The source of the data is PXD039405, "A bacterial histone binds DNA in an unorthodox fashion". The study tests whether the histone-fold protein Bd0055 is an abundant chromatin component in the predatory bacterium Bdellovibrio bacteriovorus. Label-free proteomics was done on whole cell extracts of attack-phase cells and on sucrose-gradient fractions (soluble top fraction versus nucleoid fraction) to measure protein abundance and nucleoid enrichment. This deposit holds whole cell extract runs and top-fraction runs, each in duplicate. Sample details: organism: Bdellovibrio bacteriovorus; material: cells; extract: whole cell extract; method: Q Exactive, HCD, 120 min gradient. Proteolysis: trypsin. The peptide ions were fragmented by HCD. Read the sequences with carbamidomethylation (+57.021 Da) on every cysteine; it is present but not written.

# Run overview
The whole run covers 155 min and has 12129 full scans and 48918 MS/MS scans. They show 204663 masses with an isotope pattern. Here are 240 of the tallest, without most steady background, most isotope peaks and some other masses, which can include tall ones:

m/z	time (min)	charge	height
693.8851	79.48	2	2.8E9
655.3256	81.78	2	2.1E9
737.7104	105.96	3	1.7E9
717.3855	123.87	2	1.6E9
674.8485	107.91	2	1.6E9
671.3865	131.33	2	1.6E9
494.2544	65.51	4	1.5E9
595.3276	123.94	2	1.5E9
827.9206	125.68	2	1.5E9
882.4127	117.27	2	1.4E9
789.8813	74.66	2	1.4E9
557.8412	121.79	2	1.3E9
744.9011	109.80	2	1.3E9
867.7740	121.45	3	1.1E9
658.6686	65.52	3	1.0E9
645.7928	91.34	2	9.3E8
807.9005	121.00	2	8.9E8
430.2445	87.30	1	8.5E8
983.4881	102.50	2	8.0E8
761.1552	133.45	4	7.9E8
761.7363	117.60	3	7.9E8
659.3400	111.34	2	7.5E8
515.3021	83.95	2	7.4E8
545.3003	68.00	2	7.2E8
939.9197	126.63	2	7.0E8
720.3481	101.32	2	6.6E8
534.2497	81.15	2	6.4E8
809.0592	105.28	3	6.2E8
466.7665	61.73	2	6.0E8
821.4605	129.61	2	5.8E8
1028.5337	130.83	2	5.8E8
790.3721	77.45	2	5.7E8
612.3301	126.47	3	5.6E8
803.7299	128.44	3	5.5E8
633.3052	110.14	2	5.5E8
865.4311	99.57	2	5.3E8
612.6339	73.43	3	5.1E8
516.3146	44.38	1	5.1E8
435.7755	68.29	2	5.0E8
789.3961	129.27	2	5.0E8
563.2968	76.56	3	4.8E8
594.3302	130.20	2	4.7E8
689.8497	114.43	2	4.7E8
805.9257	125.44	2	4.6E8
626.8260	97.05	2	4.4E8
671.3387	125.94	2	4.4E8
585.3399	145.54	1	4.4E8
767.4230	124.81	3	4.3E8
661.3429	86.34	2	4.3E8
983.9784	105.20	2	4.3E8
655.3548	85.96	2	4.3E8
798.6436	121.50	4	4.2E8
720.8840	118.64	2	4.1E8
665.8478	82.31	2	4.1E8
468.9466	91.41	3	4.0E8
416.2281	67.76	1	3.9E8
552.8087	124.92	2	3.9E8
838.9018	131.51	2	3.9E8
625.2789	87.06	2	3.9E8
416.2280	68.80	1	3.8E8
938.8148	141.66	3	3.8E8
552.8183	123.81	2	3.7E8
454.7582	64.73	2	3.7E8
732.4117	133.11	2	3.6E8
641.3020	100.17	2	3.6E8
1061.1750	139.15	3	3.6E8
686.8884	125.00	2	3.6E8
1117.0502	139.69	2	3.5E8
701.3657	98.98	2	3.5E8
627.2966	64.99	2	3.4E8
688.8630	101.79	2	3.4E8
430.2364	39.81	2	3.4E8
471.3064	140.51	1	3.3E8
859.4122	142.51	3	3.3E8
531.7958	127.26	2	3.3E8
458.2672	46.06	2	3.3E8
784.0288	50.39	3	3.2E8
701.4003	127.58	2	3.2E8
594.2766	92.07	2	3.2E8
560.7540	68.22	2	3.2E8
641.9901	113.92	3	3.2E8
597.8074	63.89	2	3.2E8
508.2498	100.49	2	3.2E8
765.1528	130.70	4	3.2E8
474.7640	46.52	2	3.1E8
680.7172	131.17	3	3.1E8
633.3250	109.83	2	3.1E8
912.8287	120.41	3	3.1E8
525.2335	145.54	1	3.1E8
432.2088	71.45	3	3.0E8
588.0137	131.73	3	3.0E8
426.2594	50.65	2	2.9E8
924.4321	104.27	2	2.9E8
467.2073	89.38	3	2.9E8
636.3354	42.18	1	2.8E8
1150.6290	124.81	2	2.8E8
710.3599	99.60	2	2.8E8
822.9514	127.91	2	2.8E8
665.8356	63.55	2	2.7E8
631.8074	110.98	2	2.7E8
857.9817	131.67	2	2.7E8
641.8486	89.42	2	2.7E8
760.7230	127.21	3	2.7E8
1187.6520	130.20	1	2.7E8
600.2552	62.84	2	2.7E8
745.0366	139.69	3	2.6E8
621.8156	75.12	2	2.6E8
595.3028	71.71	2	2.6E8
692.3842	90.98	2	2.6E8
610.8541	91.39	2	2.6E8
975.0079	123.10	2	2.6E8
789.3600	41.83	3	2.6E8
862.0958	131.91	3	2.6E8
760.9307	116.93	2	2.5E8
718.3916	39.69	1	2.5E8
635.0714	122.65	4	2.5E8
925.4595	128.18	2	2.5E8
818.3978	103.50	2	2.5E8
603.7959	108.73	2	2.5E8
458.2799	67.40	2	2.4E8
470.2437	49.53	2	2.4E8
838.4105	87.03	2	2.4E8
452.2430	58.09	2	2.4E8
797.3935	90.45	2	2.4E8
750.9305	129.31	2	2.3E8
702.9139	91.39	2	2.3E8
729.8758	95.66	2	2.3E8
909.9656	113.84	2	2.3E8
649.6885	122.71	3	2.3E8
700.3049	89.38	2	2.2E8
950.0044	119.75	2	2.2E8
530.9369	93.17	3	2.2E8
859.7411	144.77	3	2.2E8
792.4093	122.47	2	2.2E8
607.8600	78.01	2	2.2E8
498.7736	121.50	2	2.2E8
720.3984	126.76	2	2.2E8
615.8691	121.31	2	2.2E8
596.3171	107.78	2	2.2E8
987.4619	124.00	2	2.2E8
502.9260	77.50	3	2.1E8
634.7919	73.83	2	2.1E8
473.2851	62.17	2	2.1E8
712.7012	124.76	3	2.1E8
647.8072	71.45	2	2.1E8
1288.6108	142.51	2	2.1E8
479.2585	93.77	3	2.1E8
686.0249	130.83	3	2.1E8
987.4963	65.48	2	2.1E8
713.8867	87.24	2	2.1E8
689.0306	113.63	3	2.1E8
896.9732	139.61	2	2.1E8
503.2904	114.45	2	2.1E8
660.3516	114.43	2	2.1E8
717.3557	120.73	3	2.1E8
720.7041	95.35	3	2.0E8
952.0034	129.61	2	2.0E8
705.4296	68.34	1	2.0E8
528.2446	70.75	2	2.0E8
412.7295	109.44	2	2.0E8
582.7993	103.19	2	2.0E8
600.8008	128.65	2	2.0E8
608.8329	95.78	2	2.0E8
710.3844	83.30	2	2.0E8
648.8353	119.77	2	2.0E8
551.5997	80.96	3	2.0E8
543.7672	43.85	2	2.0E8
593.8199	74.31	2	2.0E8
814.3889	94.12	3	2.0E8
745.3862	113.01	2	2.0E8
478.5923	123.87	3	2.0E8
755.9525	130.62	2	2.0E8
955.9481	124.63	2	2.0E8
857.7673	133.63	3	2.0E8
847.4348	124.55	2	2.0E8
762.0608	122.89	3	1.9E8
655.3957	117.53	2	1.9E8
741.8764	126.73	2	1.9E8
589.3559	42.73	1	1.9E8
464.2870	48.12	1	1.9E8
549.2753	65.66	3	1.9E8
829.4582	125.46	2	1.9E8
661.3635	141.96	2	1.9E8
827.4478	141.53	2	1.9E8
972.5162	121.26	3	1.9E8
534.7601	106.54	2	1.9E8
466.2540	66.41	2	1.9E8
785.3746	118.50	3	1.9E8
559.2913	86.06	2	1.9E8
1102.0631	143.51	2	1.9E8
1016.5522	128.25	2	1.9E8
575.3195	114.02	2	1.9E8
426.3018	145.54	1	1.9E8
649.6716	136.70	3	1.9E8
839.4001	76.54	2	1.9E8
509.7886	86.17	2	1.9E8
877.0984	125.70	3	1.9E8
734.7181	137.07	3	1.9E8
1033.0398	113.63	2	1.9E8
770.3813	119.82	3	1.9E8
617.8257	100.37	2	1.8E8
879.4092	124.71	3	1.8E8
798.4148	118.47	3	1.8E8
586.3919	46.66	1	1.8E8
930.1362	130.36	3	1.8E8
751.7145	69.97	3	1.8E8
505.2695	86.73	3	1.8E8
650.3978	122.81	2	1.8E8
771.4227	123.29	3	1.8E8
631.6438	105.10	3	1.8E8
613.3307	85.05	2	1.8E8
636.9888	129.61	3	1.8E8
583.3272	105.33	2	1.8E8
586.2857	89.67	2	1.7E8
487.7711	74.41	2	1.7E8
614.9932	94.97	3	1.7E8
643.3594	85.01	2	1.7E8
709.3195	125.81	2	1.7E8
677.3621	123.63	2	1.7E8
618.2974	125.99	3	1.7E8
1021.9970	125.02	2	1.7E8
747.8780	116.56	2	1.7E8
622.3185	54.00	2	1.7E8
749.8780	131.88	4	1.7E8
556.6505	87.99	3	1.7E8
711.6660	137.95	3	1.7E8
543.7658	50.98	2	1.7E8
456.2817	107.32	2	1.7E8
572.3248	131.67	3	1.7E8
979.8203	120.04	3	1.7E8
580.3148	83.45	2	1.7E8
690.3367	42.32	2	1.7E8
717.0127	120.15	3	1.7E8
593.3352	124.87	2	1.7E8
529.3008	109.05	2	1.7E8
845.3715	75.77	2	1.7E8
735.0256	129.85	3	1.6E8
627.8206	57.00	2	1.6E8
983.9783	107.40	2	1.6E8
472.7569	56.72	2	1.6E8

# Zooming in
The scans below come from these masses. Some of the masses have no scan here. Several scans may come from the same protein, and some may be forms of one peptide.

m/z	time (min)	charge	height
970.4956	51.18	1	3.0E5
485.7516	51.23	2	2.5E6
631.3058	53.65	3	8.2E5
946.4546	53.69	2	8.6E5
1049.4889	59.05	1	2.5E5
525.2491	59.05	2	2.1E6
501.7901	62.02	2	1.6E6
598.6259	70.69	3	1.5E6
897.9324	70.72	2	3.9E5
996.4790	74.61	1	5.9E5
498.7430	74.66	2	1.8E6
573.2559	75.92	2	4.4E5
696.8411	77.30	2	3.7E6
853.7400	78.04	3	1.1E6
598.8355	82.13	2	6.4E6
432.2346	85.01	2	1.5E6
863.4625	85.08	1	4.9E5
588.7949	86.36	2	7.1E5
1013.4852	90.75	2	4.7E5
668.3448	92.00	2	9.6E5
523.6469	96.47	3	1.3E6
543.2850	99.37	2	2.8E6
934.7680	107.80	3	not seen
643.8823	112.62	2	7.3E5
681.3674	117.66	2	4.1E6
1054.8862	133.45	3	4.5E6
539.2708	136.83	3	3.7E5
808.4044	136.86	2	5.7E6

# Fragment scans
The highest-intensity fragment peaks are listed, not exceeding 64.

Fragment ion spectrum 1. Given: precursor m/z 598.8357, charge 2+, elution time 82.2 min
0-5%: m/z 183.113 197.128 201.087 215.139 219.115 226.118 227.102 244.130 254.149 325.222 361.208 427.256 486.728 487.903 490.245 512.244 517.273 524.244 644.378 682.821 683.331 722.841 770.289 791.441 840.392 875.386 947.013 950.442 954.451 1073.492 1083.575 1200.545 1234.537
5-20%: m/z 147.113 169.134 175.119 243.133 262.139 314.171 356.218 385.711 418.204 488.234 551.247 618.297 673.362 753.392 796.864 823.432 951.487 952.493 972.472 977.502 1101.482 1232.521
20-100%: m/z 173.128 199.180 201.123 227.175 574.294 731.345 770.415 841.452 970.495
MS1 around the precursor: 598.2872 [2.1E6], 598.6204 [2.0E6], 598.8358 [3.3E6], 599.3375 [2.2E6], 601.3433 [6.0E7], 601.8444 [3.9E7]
Top hit: LLEAPVGVGGER (0.99)
From: NOL1/NOP2/Sun domain family member 4 (Bd1019, Q6MP46)
What each peak is:
770.415  y8
970.495  y10
199.180  a2
227.175  b2
841.452  y9
574.294  y6
356.218  b3
385.711  y8^2
418.204  y4
673.362  y7
175.119  y1
169.134  internal PV-CO
243.133  internal LE
314.171  internal LEA
753.392  y8-NH3
427.256  b4
201.087  internal EA
517.273  y5
197.128  internal PV
254.149  internal PVG
215.139  internal LE-CO
1083.575  y11

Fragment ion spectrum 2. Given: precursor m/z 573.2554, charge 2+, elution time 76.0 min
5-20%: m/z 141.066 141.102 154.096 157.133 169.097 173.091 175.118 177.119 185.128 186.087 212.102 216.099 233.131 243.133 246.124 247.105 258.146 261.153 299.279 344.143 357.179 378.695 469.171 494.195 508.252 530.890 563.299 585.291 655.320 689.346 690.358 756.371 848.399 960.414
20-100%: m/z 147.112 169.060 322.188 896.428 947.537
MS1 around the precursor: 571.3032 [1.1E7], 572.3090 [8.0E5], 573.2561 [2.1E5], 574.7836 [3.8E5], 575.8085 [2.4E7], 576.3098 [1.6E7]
Top hit: GQGM(ox)TFADFR (0.99)
From: DUF58 domain-containing protein (Bd2796, Q6MJI1)
What each peak is:
322.188  y2
896.428  y8-CH4SO
169.060  b2-NH3
175.118  y1
756.371  y6
655.320  y5
508.252  y4
960.414  y8
186.087  b2
378.695  y6^2

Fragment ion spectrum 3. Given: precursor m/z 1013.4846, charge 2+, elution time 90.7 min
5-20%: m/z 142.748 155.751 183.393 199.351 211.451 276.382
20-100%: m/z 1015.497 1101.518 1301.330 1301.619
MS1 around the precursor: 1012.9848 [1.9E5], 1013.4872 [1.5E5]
Top hit: IVYSTCSISPAENDDVVR picked at isotope +1 (0.60)
From: NOL1/NOP2/Sun domain family member 4 (Bd1019, Q6MP46), if the peptide is right
What each peak is:
1101.518  y10
1301.619  y12

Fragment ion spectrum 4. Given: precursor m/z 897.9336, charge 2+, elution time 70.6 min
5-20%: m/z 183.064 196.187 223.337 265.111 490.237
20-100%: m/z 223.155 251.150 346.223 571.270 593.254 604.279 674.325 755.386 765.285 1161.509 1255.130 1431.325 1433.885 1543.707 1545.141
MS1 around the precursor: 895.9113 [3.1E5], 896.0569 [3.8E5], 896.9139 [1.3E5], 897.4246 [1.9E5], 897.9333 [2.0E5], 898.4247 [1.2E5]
Top hit: HILENQAAQDEWSPR picked at isotope +1 (0.60)
From: NOL1/NOP2/Sun domain family member 4 (Bd1019, Q6MP46), if the peptide is right
What each peak is:
1543.707  y13
223.155  a2
251.150  b2
674.325  y5
346.223  b3-H2O

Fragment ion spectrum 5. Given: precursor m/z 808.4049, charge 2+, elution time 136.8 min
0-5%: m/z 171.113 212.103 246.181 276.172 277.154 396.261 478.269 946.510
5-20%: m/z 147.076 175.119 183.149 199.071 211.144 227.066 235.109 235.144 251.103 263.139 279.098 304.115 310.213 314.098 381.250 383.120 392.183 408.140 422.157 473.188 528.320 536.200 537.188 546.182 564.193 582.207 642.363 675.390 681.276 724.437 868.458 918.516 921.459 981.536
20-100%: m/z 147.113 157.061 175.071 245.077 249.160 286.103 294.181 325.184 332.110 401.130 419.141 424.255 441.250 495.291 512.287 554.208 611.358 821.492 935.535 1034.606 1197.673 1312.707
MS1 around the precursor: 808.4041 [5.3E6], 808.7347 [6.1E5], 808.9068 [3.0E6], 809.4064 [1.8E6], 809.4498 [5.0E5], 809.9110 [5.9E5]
Top hit: SSEDYVNPLVAFFK (0.99)
From: DUF58 domain-containing protein (Bd2796, Q6MJI1)
What each peak is:
821.492  y7
935.535  y8
512.287  y4
1034.606  y9
419.141  b4
286.103  b3-H2O
441.250  y3
611.358  y5
1312.707  y11
294.181  y2
332.110  internal SED
175.071  b2
424.255  internal VNPL
554.208  a5
245.077  internal ED
401.130  b4-H2O
1197.673  y10
157.061  b2-H2O
147.113  y1
564.193  b5-H2O
381.250  internal PLVA
310.213  internal PLV
582.207  b5
147.076  a2
528.320  internal PLVAF
251.103  internal DY-CO
279.098  internal DY
211.144  internal PL
304.115  b3
235.144  internal YV-CO
227.066  internal ED-H2O
263.139  internal YV
918.516  y8-NH3
183.149  internal PL-CO
408.140  internal EDY
724.437  y6
314.098  internal SED-H2O
675.390  internal PLVAFF
681.276  b6
171.113  internal VA
276.172  y2-H2O
212.103  internal NP
277.154  y2-NH3

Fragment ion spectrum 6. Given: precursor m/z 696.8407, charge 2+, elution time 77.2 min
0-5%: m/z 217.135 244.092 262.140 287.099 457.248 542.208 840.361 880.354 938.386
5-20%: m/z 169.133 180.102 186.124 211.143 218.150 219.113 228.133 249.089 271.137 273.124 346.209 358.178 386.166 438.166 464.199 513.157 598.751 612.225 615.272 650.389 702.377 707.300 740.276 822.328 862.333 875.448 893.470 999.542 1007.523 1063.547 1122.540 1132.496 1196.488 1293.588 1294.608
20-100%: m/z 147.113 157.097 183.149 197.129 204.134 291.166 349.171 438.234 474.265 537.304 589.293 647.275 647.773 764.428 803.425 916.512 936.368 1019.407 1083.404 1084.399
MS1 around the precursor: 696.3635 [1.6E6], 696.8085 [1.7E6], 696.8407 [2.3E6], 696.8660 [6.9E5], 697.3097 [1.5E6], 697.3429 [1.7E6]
Top hit: VGNDNENLVFSGK (0.99)
From: DUF3108 domain-containing protein (Bd1501, Q6MMX2)
What each peak is:
438.234  y4
291.166  y3
537.304  y5
204.134  y2
147.113  y1
157.097  b2
764.428  y7
1007.523  y9
650.389  y6
1122.540  y10
893.470  y8
612.225  b6-NH3
386.166  b4
271.137  b3
186.124  y2-H2O
287.099  internal GND

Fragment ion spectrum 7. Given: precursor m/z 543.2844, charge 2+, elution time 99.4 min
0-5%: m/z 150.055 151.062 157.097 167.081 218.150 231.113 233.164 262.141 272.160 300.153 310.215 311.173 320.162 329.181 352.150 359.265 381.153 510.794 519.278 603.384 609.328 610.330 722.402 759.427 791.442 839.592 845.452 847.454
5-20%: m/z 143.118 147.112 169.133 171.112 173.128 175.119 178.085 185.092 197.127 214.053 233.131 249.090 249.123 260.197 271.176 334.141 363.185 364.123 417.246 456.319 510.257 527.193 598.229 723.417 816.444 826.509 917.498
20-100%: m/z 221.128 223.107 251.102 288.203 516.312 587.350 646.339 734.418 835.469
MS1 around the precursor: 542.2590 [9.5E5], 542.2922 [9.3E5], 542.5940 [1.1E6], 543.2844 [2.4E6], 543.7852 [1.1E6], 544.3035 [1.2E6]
Top hit: SYTFAVEIR (0.99)
From: DUF3108 domain-containing protein (Bd1501, Q6MMX2)
What each peak is:
223.107  a2
835.469  y7
587.350  y5
734.418  y6
288.203  y2
516.312  y4
221.128  internal TF-CO
251.102  b2
175.119  y1
417.246  y3
143.118  internal AV-CO
171.112  internal AV
334.141  b3-H2O
249.123  internal TF
271.176  y2-NH3
352.150  b3
320.162  internal TFA
231.113  internal TF-H2O
300.153  internal AVE
Probably mixed in: QDHYAYDEFPVLK, 3+, precursor 542.26. Ions: y1 147.112, y2 260.197, y3 359.265, b3 381.153, y4 456.319, y5 603.384, y7 847.454

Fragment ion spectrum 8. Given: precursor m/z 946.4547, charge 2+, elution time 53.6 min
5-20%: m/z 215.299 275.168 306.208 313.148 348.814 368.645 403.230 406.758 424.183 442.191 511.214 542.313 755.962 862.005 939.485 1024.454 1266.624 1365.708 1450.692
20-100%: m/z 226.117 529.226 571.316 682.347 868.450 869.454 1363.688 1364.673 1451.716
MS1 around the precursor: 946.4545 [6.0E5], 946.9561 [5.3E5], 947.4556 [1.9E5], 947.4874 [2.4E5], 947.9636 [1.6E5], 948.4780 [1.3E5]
Top hit: PQSESPPETAPAEPAQAGK (0.99)
From: DUF3108 domain-containing protein (Bd1501, Q6MMX2)
What each peak is:
1363.688  y14
571.316  y6
869.454  y9 isotope
868.450  y9
226.117  b2
682.347  y14^2
529.226  b5
1266.624  y13
939.485  y10
511.214  b5-H2O
442.191  b4
313.148  b3
1024.454  b10
403.230  y4
424.183  b4-H2O
275.168  y3

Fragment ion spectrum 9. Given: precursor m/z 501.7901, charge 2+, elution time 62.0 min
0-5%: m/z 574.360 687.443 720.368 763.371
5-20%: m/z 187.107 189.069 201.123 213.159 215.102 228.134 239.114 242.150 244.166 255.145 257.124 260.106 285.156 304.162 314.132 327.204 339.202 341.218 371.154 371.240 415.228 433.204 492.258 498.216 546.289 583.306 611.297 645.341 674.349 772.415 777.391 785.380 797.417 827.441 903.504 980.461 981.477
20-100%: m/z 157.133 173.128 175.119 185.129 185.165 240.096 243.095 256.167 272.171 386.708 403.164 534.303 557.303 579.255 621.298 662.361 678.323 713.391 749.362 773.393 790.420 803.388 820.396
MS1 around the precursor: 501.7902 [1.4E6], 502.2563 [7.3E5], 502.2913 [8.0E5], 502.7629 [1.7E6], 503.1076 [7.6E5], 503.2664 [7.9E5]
Top hit: VIQQYVPR (0.99)
From: NOL1/NOP2/Sun domain family member 4 (Bd1019, Q6MP46)
What each peak is:
790.420  y6
185.165  a2
662.361  y5
272.171  y2
534.303  y4
175.119  y1
773.393  y6-NH3
713.391  b6-H2O
371.240  y3
255.145  y2-NH3
213.159  b2
903.504  y7
341.218  b3

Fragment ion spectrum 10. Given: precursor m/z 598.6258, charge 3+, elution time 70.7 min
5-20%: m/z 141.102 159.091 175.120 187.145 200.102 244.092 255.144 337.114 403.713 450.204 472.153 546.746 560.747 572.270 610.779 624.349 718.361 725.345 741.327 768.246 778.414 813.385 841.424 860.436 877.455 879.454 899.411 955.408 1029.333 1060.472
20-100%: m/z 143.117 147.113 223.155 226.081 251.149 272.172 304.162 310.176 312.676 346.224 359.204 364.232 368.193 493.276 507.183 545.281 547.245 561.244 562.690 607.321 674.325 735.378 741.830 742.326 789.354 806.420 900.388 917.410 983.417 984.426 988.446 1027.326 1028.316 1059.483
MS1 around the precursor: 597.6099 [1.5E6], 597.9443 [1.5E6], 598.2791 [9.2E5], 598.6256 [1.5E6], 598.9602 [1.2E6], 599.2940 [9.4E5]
Top hit: HILENQAAQDEWSPR (0.99)
From: NOL1/NOP2/Sun domain family member 4 (Bd1019, Q6MP46)
What each peak is:
789.354  y6
988.446  y8
917.410  y7
674.325  y5
735.378  b6
493.276  b4
545.281  y4
364.232  b3
607.321  b5
368.193  b6^2
304.162  b5^2
359.204  y3
251.149  b2
223.155  a2
806.420  b7
272.172  y2
226.081  internal EN-H2O
346.224  b3-H2O
900.388  y7-NH3
1059.483  y9
450.204  y7-H2O^2
159.091  Imm-W
255.144  y2-NH3
403.713  b7^2
244.092  internal EN
175.120  y1
860.436  b8-NH3
718.361  b6-NH3
200.102  internal QA
877.455  b8
899.411  y7-H2O

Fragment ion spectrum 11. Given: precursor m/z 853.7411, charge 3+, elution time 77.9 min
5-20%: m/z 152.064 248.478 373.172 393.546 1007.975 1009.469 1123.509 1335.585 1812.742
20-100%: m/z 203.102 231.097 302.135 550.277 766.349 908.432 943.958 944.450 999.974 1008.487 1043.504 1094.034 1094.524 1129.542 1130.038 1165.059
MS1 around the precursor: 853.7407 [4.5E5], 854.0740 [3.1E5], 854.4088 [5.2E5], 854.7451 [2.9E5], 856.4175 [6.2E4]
Top hit: TEAATAQAPVRQPDIEDSEGFNGR (0.90)
From: DUF3108 domain-containing protein (Bd1501, Q6MMX2)
What each peak is:
908.432  y16^2
231.097  b2
302.135  b3
1165.059  y22^2
1043.504  y19^2
943.958  y17^2
766.349  y7
1094.034  y20^2
1130.038  y21^2 isotope
203.102  a2
550.277  y5
1129.542  y21^2
1007.975  y18^2
1123.509  y10
1335.585  y12
373.172  b4

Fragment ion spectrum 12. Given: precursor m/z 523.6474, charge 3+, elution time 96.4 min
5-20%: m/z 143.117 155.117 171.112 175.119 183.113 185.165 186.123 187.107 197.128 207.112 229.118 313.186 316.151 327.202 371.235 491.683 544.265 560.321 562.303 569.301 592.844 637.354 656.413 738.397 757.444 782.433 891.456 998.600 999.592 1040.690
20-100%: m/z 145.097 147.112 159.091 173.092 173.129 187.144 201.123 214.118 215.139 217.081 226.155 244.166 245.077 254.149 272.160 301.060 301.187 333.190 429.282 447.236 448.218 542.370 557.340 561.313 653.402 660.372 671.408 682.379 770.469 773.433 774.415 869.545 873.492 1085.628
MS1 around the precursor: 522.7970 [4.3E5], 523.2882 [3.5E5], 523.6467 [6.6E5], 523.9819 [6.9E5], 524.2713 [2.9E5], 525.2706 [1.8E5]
Top hit: IGTLVSEVVEIKPGK (0.99)
From: DUF3108 domain-containing protein (Bd1501, Q6MMX2)
What each peak is:
301.187  y3
254.149  b3-H2O
244.166  a3
671.408  y6
770.469  y7
1085.628  y10
147.112  y1
869.545  y8
272.160  b3
653.402  y6-H2O
682.379  b7-H2O
429.282  y4
542.370  y5
171.112  b2
316.151  internal VSE
327.202  y6-H2O^2
186.123  y2-H2O
187.107  y2-NH3
998.600  y9
592.844  y11^2
143.117  a2

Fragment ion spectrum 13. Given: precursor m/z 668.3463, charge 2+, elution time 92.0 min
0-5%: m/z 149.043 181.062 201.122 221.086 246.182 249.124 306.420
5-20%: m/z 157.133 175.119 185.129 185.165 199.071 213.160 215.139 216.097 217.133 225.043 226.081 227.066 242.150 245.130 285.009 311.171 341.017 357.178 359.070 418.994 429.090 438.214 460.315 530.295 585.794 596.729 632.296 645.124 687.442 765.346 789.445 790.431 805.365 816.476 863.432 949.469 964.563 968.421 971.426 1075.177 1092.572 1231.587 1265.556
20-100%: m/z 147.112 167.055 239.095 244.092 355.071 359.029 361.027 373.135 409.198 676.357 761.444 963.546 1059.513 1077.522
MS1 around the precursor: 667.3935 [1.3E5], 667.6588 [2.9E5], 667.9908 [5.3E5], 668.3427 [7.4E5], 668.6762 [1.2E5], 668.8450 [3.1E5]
Top hit: NEEFEGAVTIVK (0.99)
From: DUF3108 domain-containing protein (Bd1501, Q6MMX2)
What each peak is:
244.092  b2
963.546  y9
147.112  y1
373.135  b3
216.097  a2
816.476  y8
226.081  b2-H2O
687.442  y7
357.178  internal EGAV
1092.572  y10
227.066  b2-NH3
460.315  y4
246.182  y2

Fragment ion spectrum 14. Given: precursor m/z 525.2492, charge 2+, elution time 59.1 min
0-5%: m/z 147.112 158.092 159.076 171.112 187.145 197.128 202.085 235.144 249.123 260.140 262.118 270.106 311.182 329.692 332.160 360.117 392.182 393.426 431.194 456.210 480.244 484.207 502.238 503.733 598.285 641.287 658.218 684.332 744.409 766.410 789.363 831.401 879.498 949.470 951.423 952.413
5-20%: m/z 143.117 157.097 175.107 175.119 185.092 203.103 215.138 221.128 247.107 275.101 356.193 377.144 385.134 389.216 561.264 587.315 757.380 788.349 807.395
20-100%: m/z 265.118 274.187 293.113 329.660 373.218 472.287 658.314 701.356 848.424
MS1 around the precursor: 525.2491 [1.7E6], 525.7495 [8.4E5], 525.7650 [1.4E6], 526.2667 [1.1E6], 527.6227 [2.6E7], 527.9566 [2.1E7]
Top hit: EYVPGDDVR (0.99)
From: DUF58 domain-containing protein (Bd2796, Q6MJI1)
What each peak is:
658.314  y6
265.118  a2
274.187  y2
293.113  b2
329.660  y6^2
561.264  y5
385.134  internal PGDD
175.119  y1
757.380  y7
275.101  b2-H2O
389.216  y3
197.128  internal VP
270.106  internal PGD
158.092  y1-NH3
641.287  y6-NH3
392.182  b3

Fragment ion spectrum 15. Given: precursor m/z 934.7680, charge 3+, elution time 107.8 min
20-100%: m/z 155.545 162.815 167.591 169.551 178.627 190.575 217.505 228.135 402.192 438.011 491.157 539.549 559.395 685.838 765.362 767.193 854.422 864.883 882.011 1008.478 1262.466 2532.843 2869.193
Top hit: unidentified

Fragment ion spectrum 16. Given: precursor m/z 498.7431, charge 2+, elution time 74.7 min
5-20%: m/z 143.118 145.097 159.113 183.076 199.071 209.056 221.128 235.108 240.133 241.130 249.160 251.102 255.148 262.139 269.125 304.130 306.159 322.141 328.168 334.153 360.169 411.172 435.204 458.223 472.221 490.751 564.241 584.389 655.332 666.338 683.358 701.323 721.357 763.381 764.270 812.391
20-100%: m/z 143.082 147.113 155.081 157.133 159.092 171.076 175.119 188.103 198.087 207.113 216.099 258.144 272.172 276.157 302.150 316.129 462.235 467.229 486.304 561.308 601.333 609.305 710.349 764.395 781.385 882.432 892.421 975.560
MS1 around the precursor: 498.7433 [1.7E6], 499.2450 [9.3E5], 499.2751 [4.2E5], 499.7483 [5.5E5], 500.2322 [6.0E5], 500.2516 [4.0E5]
Top hit: NTATFWEK (0.99)
From: DUF3108 domain-containing protein (Bd1501, Q6MMX2)
What each peak is:
781.385  y6
462.235  y3
710.349  y5
188.103  a2
609.305  y4
216.099  b2
147.113  y1
159.092  Imm-W
276.157  y2
258.144  y2-H2O
882.432  y7
316.129  internal WE
198.087  b2-H2O
199.071  b2-NH3
564.241  internal TFWE
269.125  b3-H2O
435.204  internal TFW
306.159  internal FW-CO
334.153  internal FW
763.381  y6-H2O

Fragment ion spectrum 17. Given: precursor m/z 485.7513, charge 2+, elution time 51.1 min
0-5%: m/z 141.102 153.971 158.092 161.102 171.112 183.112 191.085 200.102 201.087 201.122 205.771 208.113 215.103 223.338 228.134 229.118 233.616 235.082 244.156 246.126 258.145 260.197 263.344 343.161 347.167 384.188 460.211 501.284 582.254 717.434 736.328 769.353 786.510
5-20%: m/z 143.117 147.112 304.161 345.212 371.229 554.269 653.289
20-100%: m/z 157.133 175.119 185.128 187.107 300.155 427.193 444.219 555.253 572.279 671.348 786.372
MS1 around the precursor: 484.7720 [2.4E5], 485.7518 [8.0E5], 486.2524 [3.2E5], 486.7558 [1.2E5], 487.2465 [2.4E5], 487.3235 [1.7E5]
Top hit: ALDVQPGDR (0.99)
From: NOL1/NOP2/Sun domain family member 4 (Bd1019, Q6MP46)
What each peak is:
786.372  y7
444.219  y4
157.133  a2
300.155  b3
671.348  y6
572.279  y5
185.128  b2
187.107  internal DV-CO
175.119  y1
427.193  y4-NH3
555.253  y5-NH3
554.269  y5-H2O
228.134  internal VQ
201.122  internal LD-CO
229.118  internal LD
343.161  internal DVQ
347.167  y3
769.353  y7-NH3
215.103  internal DV
158.092  y1-NH3

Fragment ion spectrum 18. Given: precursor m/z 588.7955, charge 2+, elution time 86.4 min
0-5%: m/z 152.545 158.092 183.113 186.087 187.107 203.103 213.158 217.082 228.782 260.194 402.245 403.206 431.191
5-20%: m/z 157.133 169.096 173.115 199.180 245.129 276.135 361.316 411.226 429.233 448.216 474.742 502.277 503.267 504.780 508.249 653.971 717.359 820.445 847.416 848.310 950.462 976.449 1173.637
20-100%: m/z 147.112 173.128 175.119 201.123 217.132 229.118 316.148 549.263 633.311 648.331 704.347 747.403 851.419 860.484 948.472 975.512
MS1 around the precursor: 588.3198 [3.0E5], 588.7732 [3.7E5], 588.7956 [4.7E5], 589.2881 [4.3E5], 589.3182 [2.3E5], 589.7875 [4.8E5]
Top hit: VEPFAMVNNR (0.99)
From: DUF3108 domain-containing protein (Bd1501, Q6MMX2)
What each peak is:
704.347  y6
201.123  a2
851.419  y7
948.472  y8
229.118  b2
633.311  y5
175.119  y1
502.277  y4
474.742  y8^2
403.206  y3
158.092  y1-NH3

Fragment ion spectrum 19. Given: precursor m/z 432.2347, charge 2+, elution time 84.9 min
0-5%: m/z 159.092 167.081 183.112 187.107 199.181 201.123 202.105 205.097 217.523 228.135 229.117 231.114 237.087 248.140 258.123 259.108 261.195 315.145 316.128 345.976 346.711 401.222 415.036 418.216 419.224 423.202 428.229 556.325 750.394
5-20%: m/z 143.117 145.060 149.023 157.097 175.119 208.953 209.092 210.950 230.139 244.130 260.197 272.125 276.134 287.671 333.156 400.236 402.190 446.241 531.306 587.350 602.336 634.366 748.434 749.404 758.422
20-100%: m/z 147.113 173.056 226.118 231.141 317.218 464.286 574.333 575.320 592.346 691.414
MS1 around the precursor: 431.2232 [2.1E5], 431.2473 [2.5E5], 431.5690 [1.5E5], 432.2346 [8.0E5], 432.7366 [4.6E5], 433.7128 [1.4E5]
Top hit: DGVQFGLK (0.99)
From: NOL1/NOP2/Sun domain family member 4 (Bd1019, Q6MP46)
What each peak is:
575.320  y5-NH3
464.286  y4
592.346  y5
147.113  y1
317.218  y3
691.414  y6
173.056  b2
272.125  b3
145.060  a2
333.156  internal QFG
244.130  a3
748.434  y7
260.197  y2
446.241  internal QFGL
276.134  internal QF
157.097  internal GV
228.135  internal VQ
248.140  internal QF-CO
205.097  internal FG

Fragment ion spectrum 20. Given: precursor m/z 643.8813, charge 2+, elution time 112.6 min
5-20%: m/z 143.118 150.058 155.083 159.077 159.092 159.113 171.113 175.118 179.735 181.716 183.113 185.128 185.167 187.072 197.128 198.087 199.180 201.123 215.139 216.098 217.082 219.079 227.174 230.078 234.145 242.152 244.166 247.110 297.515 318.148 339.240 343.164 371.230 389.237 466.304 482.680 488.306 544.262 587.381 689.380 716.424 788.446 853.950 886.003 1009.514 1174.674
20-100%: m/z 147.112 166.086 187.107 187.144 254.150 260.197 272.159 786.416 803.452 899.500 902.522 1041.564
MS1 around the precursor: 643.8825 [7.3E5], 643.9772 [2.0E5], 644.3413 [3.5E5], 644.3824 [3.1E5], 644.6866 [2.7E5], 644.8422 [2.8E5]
Against scan 12, the neutral mass is about 282.17 Da lighter. Recurring here: scan 12's b2, b3 and y1. Shifted by that mass: scan 12's y5 to 260.197 (y2 here), y6 to 389.237 (y3 here), y7 to 488.306 (y4 here), y8 to 587.381 (y5 here), y9 to 716.424 (y6 here).
Top hit: IGTLVSEVVEIK (0.99)
From: DUF3108 domain-containing protein (Bd1501, Q6MMX2)
What each peak is:
803.452  y7
902.522  y8
254.150  b3-H2O
786.416  y7-NH3
147.112  y1
187.144  internal TL-CO
187.107  internal VS
260.197  y2
272.159  b3
215.139  internal TL
197.128  internal TL-H2O
716.424  y6
371.230  y3-H2O
587.381  y5
466.304  b5-H2O
488.306  y4
389.237  y3
171.113  b2
143.118  a2
217.082  internal SE
159.077  internal GT
159.113  internal VS-CO
244.166  a3

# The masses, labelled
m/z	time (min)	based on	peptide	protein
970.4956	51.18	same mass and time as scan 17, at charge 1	ALDVQPGDR	NOL1/NOP2/Sun domain family member 4 (Q6MP46)
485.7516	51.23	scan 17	ALDVQPGDR	NOL1/NOP2/Sun domain family member 4 (Q6MP46)
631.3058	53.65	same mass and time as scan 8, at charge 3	PQSESPPETAPAEPAQAGK	DUF3108 domain-containing protein (Q6MMX2)
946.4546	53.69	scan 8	PQSESPPETAPAEPAQAGK	DUF3108 domain-containing protein (Q6MMX2)
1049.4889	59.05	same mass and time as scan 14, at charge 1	EYVPGDDVR	DUF58 domain-containing protein (Q6MJI1)
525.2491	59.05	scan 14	EYVPGDDVR	DUF58 domain-containing protein (Q6MJI1)
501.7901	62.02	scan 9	VIQQYVPR	NOL1/NOP2/Sun domain family member 4 (Q6MP46)
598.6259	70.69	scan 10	HILENQAAQDEWSPR	NOL1/NOP2/Sun domain family member 4 (Q6MP46)
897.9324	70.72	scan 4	HILENQAAQDEWSPR picked at isotope +1 (uncertain)	NOL1/NOP2/Sun domain family member 4 (Q6MP46), if the peptide is right
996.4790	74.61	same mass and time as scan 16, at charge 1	NTATFWEK	DUF3108 domain-containing protein (Q6MMX2)
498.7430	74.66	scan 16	NTATFWEK	DUF3108 domain-containing protein (Q6MMX2)
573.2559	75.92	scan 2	GQGM(ox)TFADFR	DUF58 domain-containing protein (Q6MJI1)
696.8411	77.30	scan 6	VGNDNENLVFSGK	DUF3108 domain-containing protein (Q6MMX2)
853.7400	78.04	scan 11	TEAATAQAPVRQPDIEDSEGFNGR	DUF3108 domain-containing protein (Q6MMX2)
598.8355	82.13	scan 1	LLEAPVGVGGER	NOL1/NOP2/Sun domain family member 4 (Q6MP46)
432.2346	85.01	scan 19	DGVQFGLK	NOL1/NOP2/Sun domain family member 4 (Q6MP46)
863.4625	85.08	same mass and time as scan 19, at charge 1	DGVQFGLK	NOL1/NOP2/Sun domain family member 4 (Q6MP46)
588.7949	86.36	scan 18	VEPFAMVNNR	DUF3108 domain-containing protein (Q6MMX2)
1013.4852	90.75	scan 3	IVYSTCSISPAENDDVVR picked at isotope +1 (uncertain)	NOL1/NOP2/Sun domain family member 4 (Q6MP46), if the peptide is right
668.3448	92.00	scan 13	NEEFEGAVTIVK	DUF3108 domain-containing protein (Q6MMX2)
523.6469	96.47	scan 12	IGTLVSEVVEIKPGK	DUF3108 domain-containing protein (Q6MMX2)
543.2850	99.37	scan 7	SYTFAVEIR	DUF3108 domain-containing protein (Q6MMX2)
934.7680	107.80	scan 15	unlabelled	-
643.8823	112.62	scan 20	IGTLVSEVVEIK	DUF3108 domain-containing protein (Q6MMX2)
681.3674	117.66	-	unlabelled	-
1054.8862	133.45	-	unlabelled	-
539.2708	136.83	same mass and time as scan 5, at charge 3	SSEDYVNPLVAFFK	DUF58 domain-containing protein (Q6MJI1)
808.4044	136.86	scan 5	SSEDYVNPLVAFFK	DUF58 domain-containing protein (Q6MJI1)

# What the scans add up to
- Scans 1, 9, 10, 17 and 19: 5 peptides of NOL1/NOP2/Sun domain family member 4 (Bd1019, Q6MP46). These scans cover residues 95-103, 144-151, 163-170, 189-203 and 258-269 of its 296 residues. Scans 3 and 4 may belong here too.
- Scans 2, 5 and 14: 3 peptides of DUF58 domain-containing protein (Bd2796, Q6MJI1). These scans cover residues 36-54 and 273-286 of its 289 residues.
- Scans 6, 7, 8, 11, 12, 13, 16, 18 and 20: 9 peptides of DUF3108 domain-containing protein (Bd1501, Q6MMX2). These scans cover residues 30-60, 119-142, 173-182, 184-192, 243-250, 296-308 and 364-378 of its 378 residues.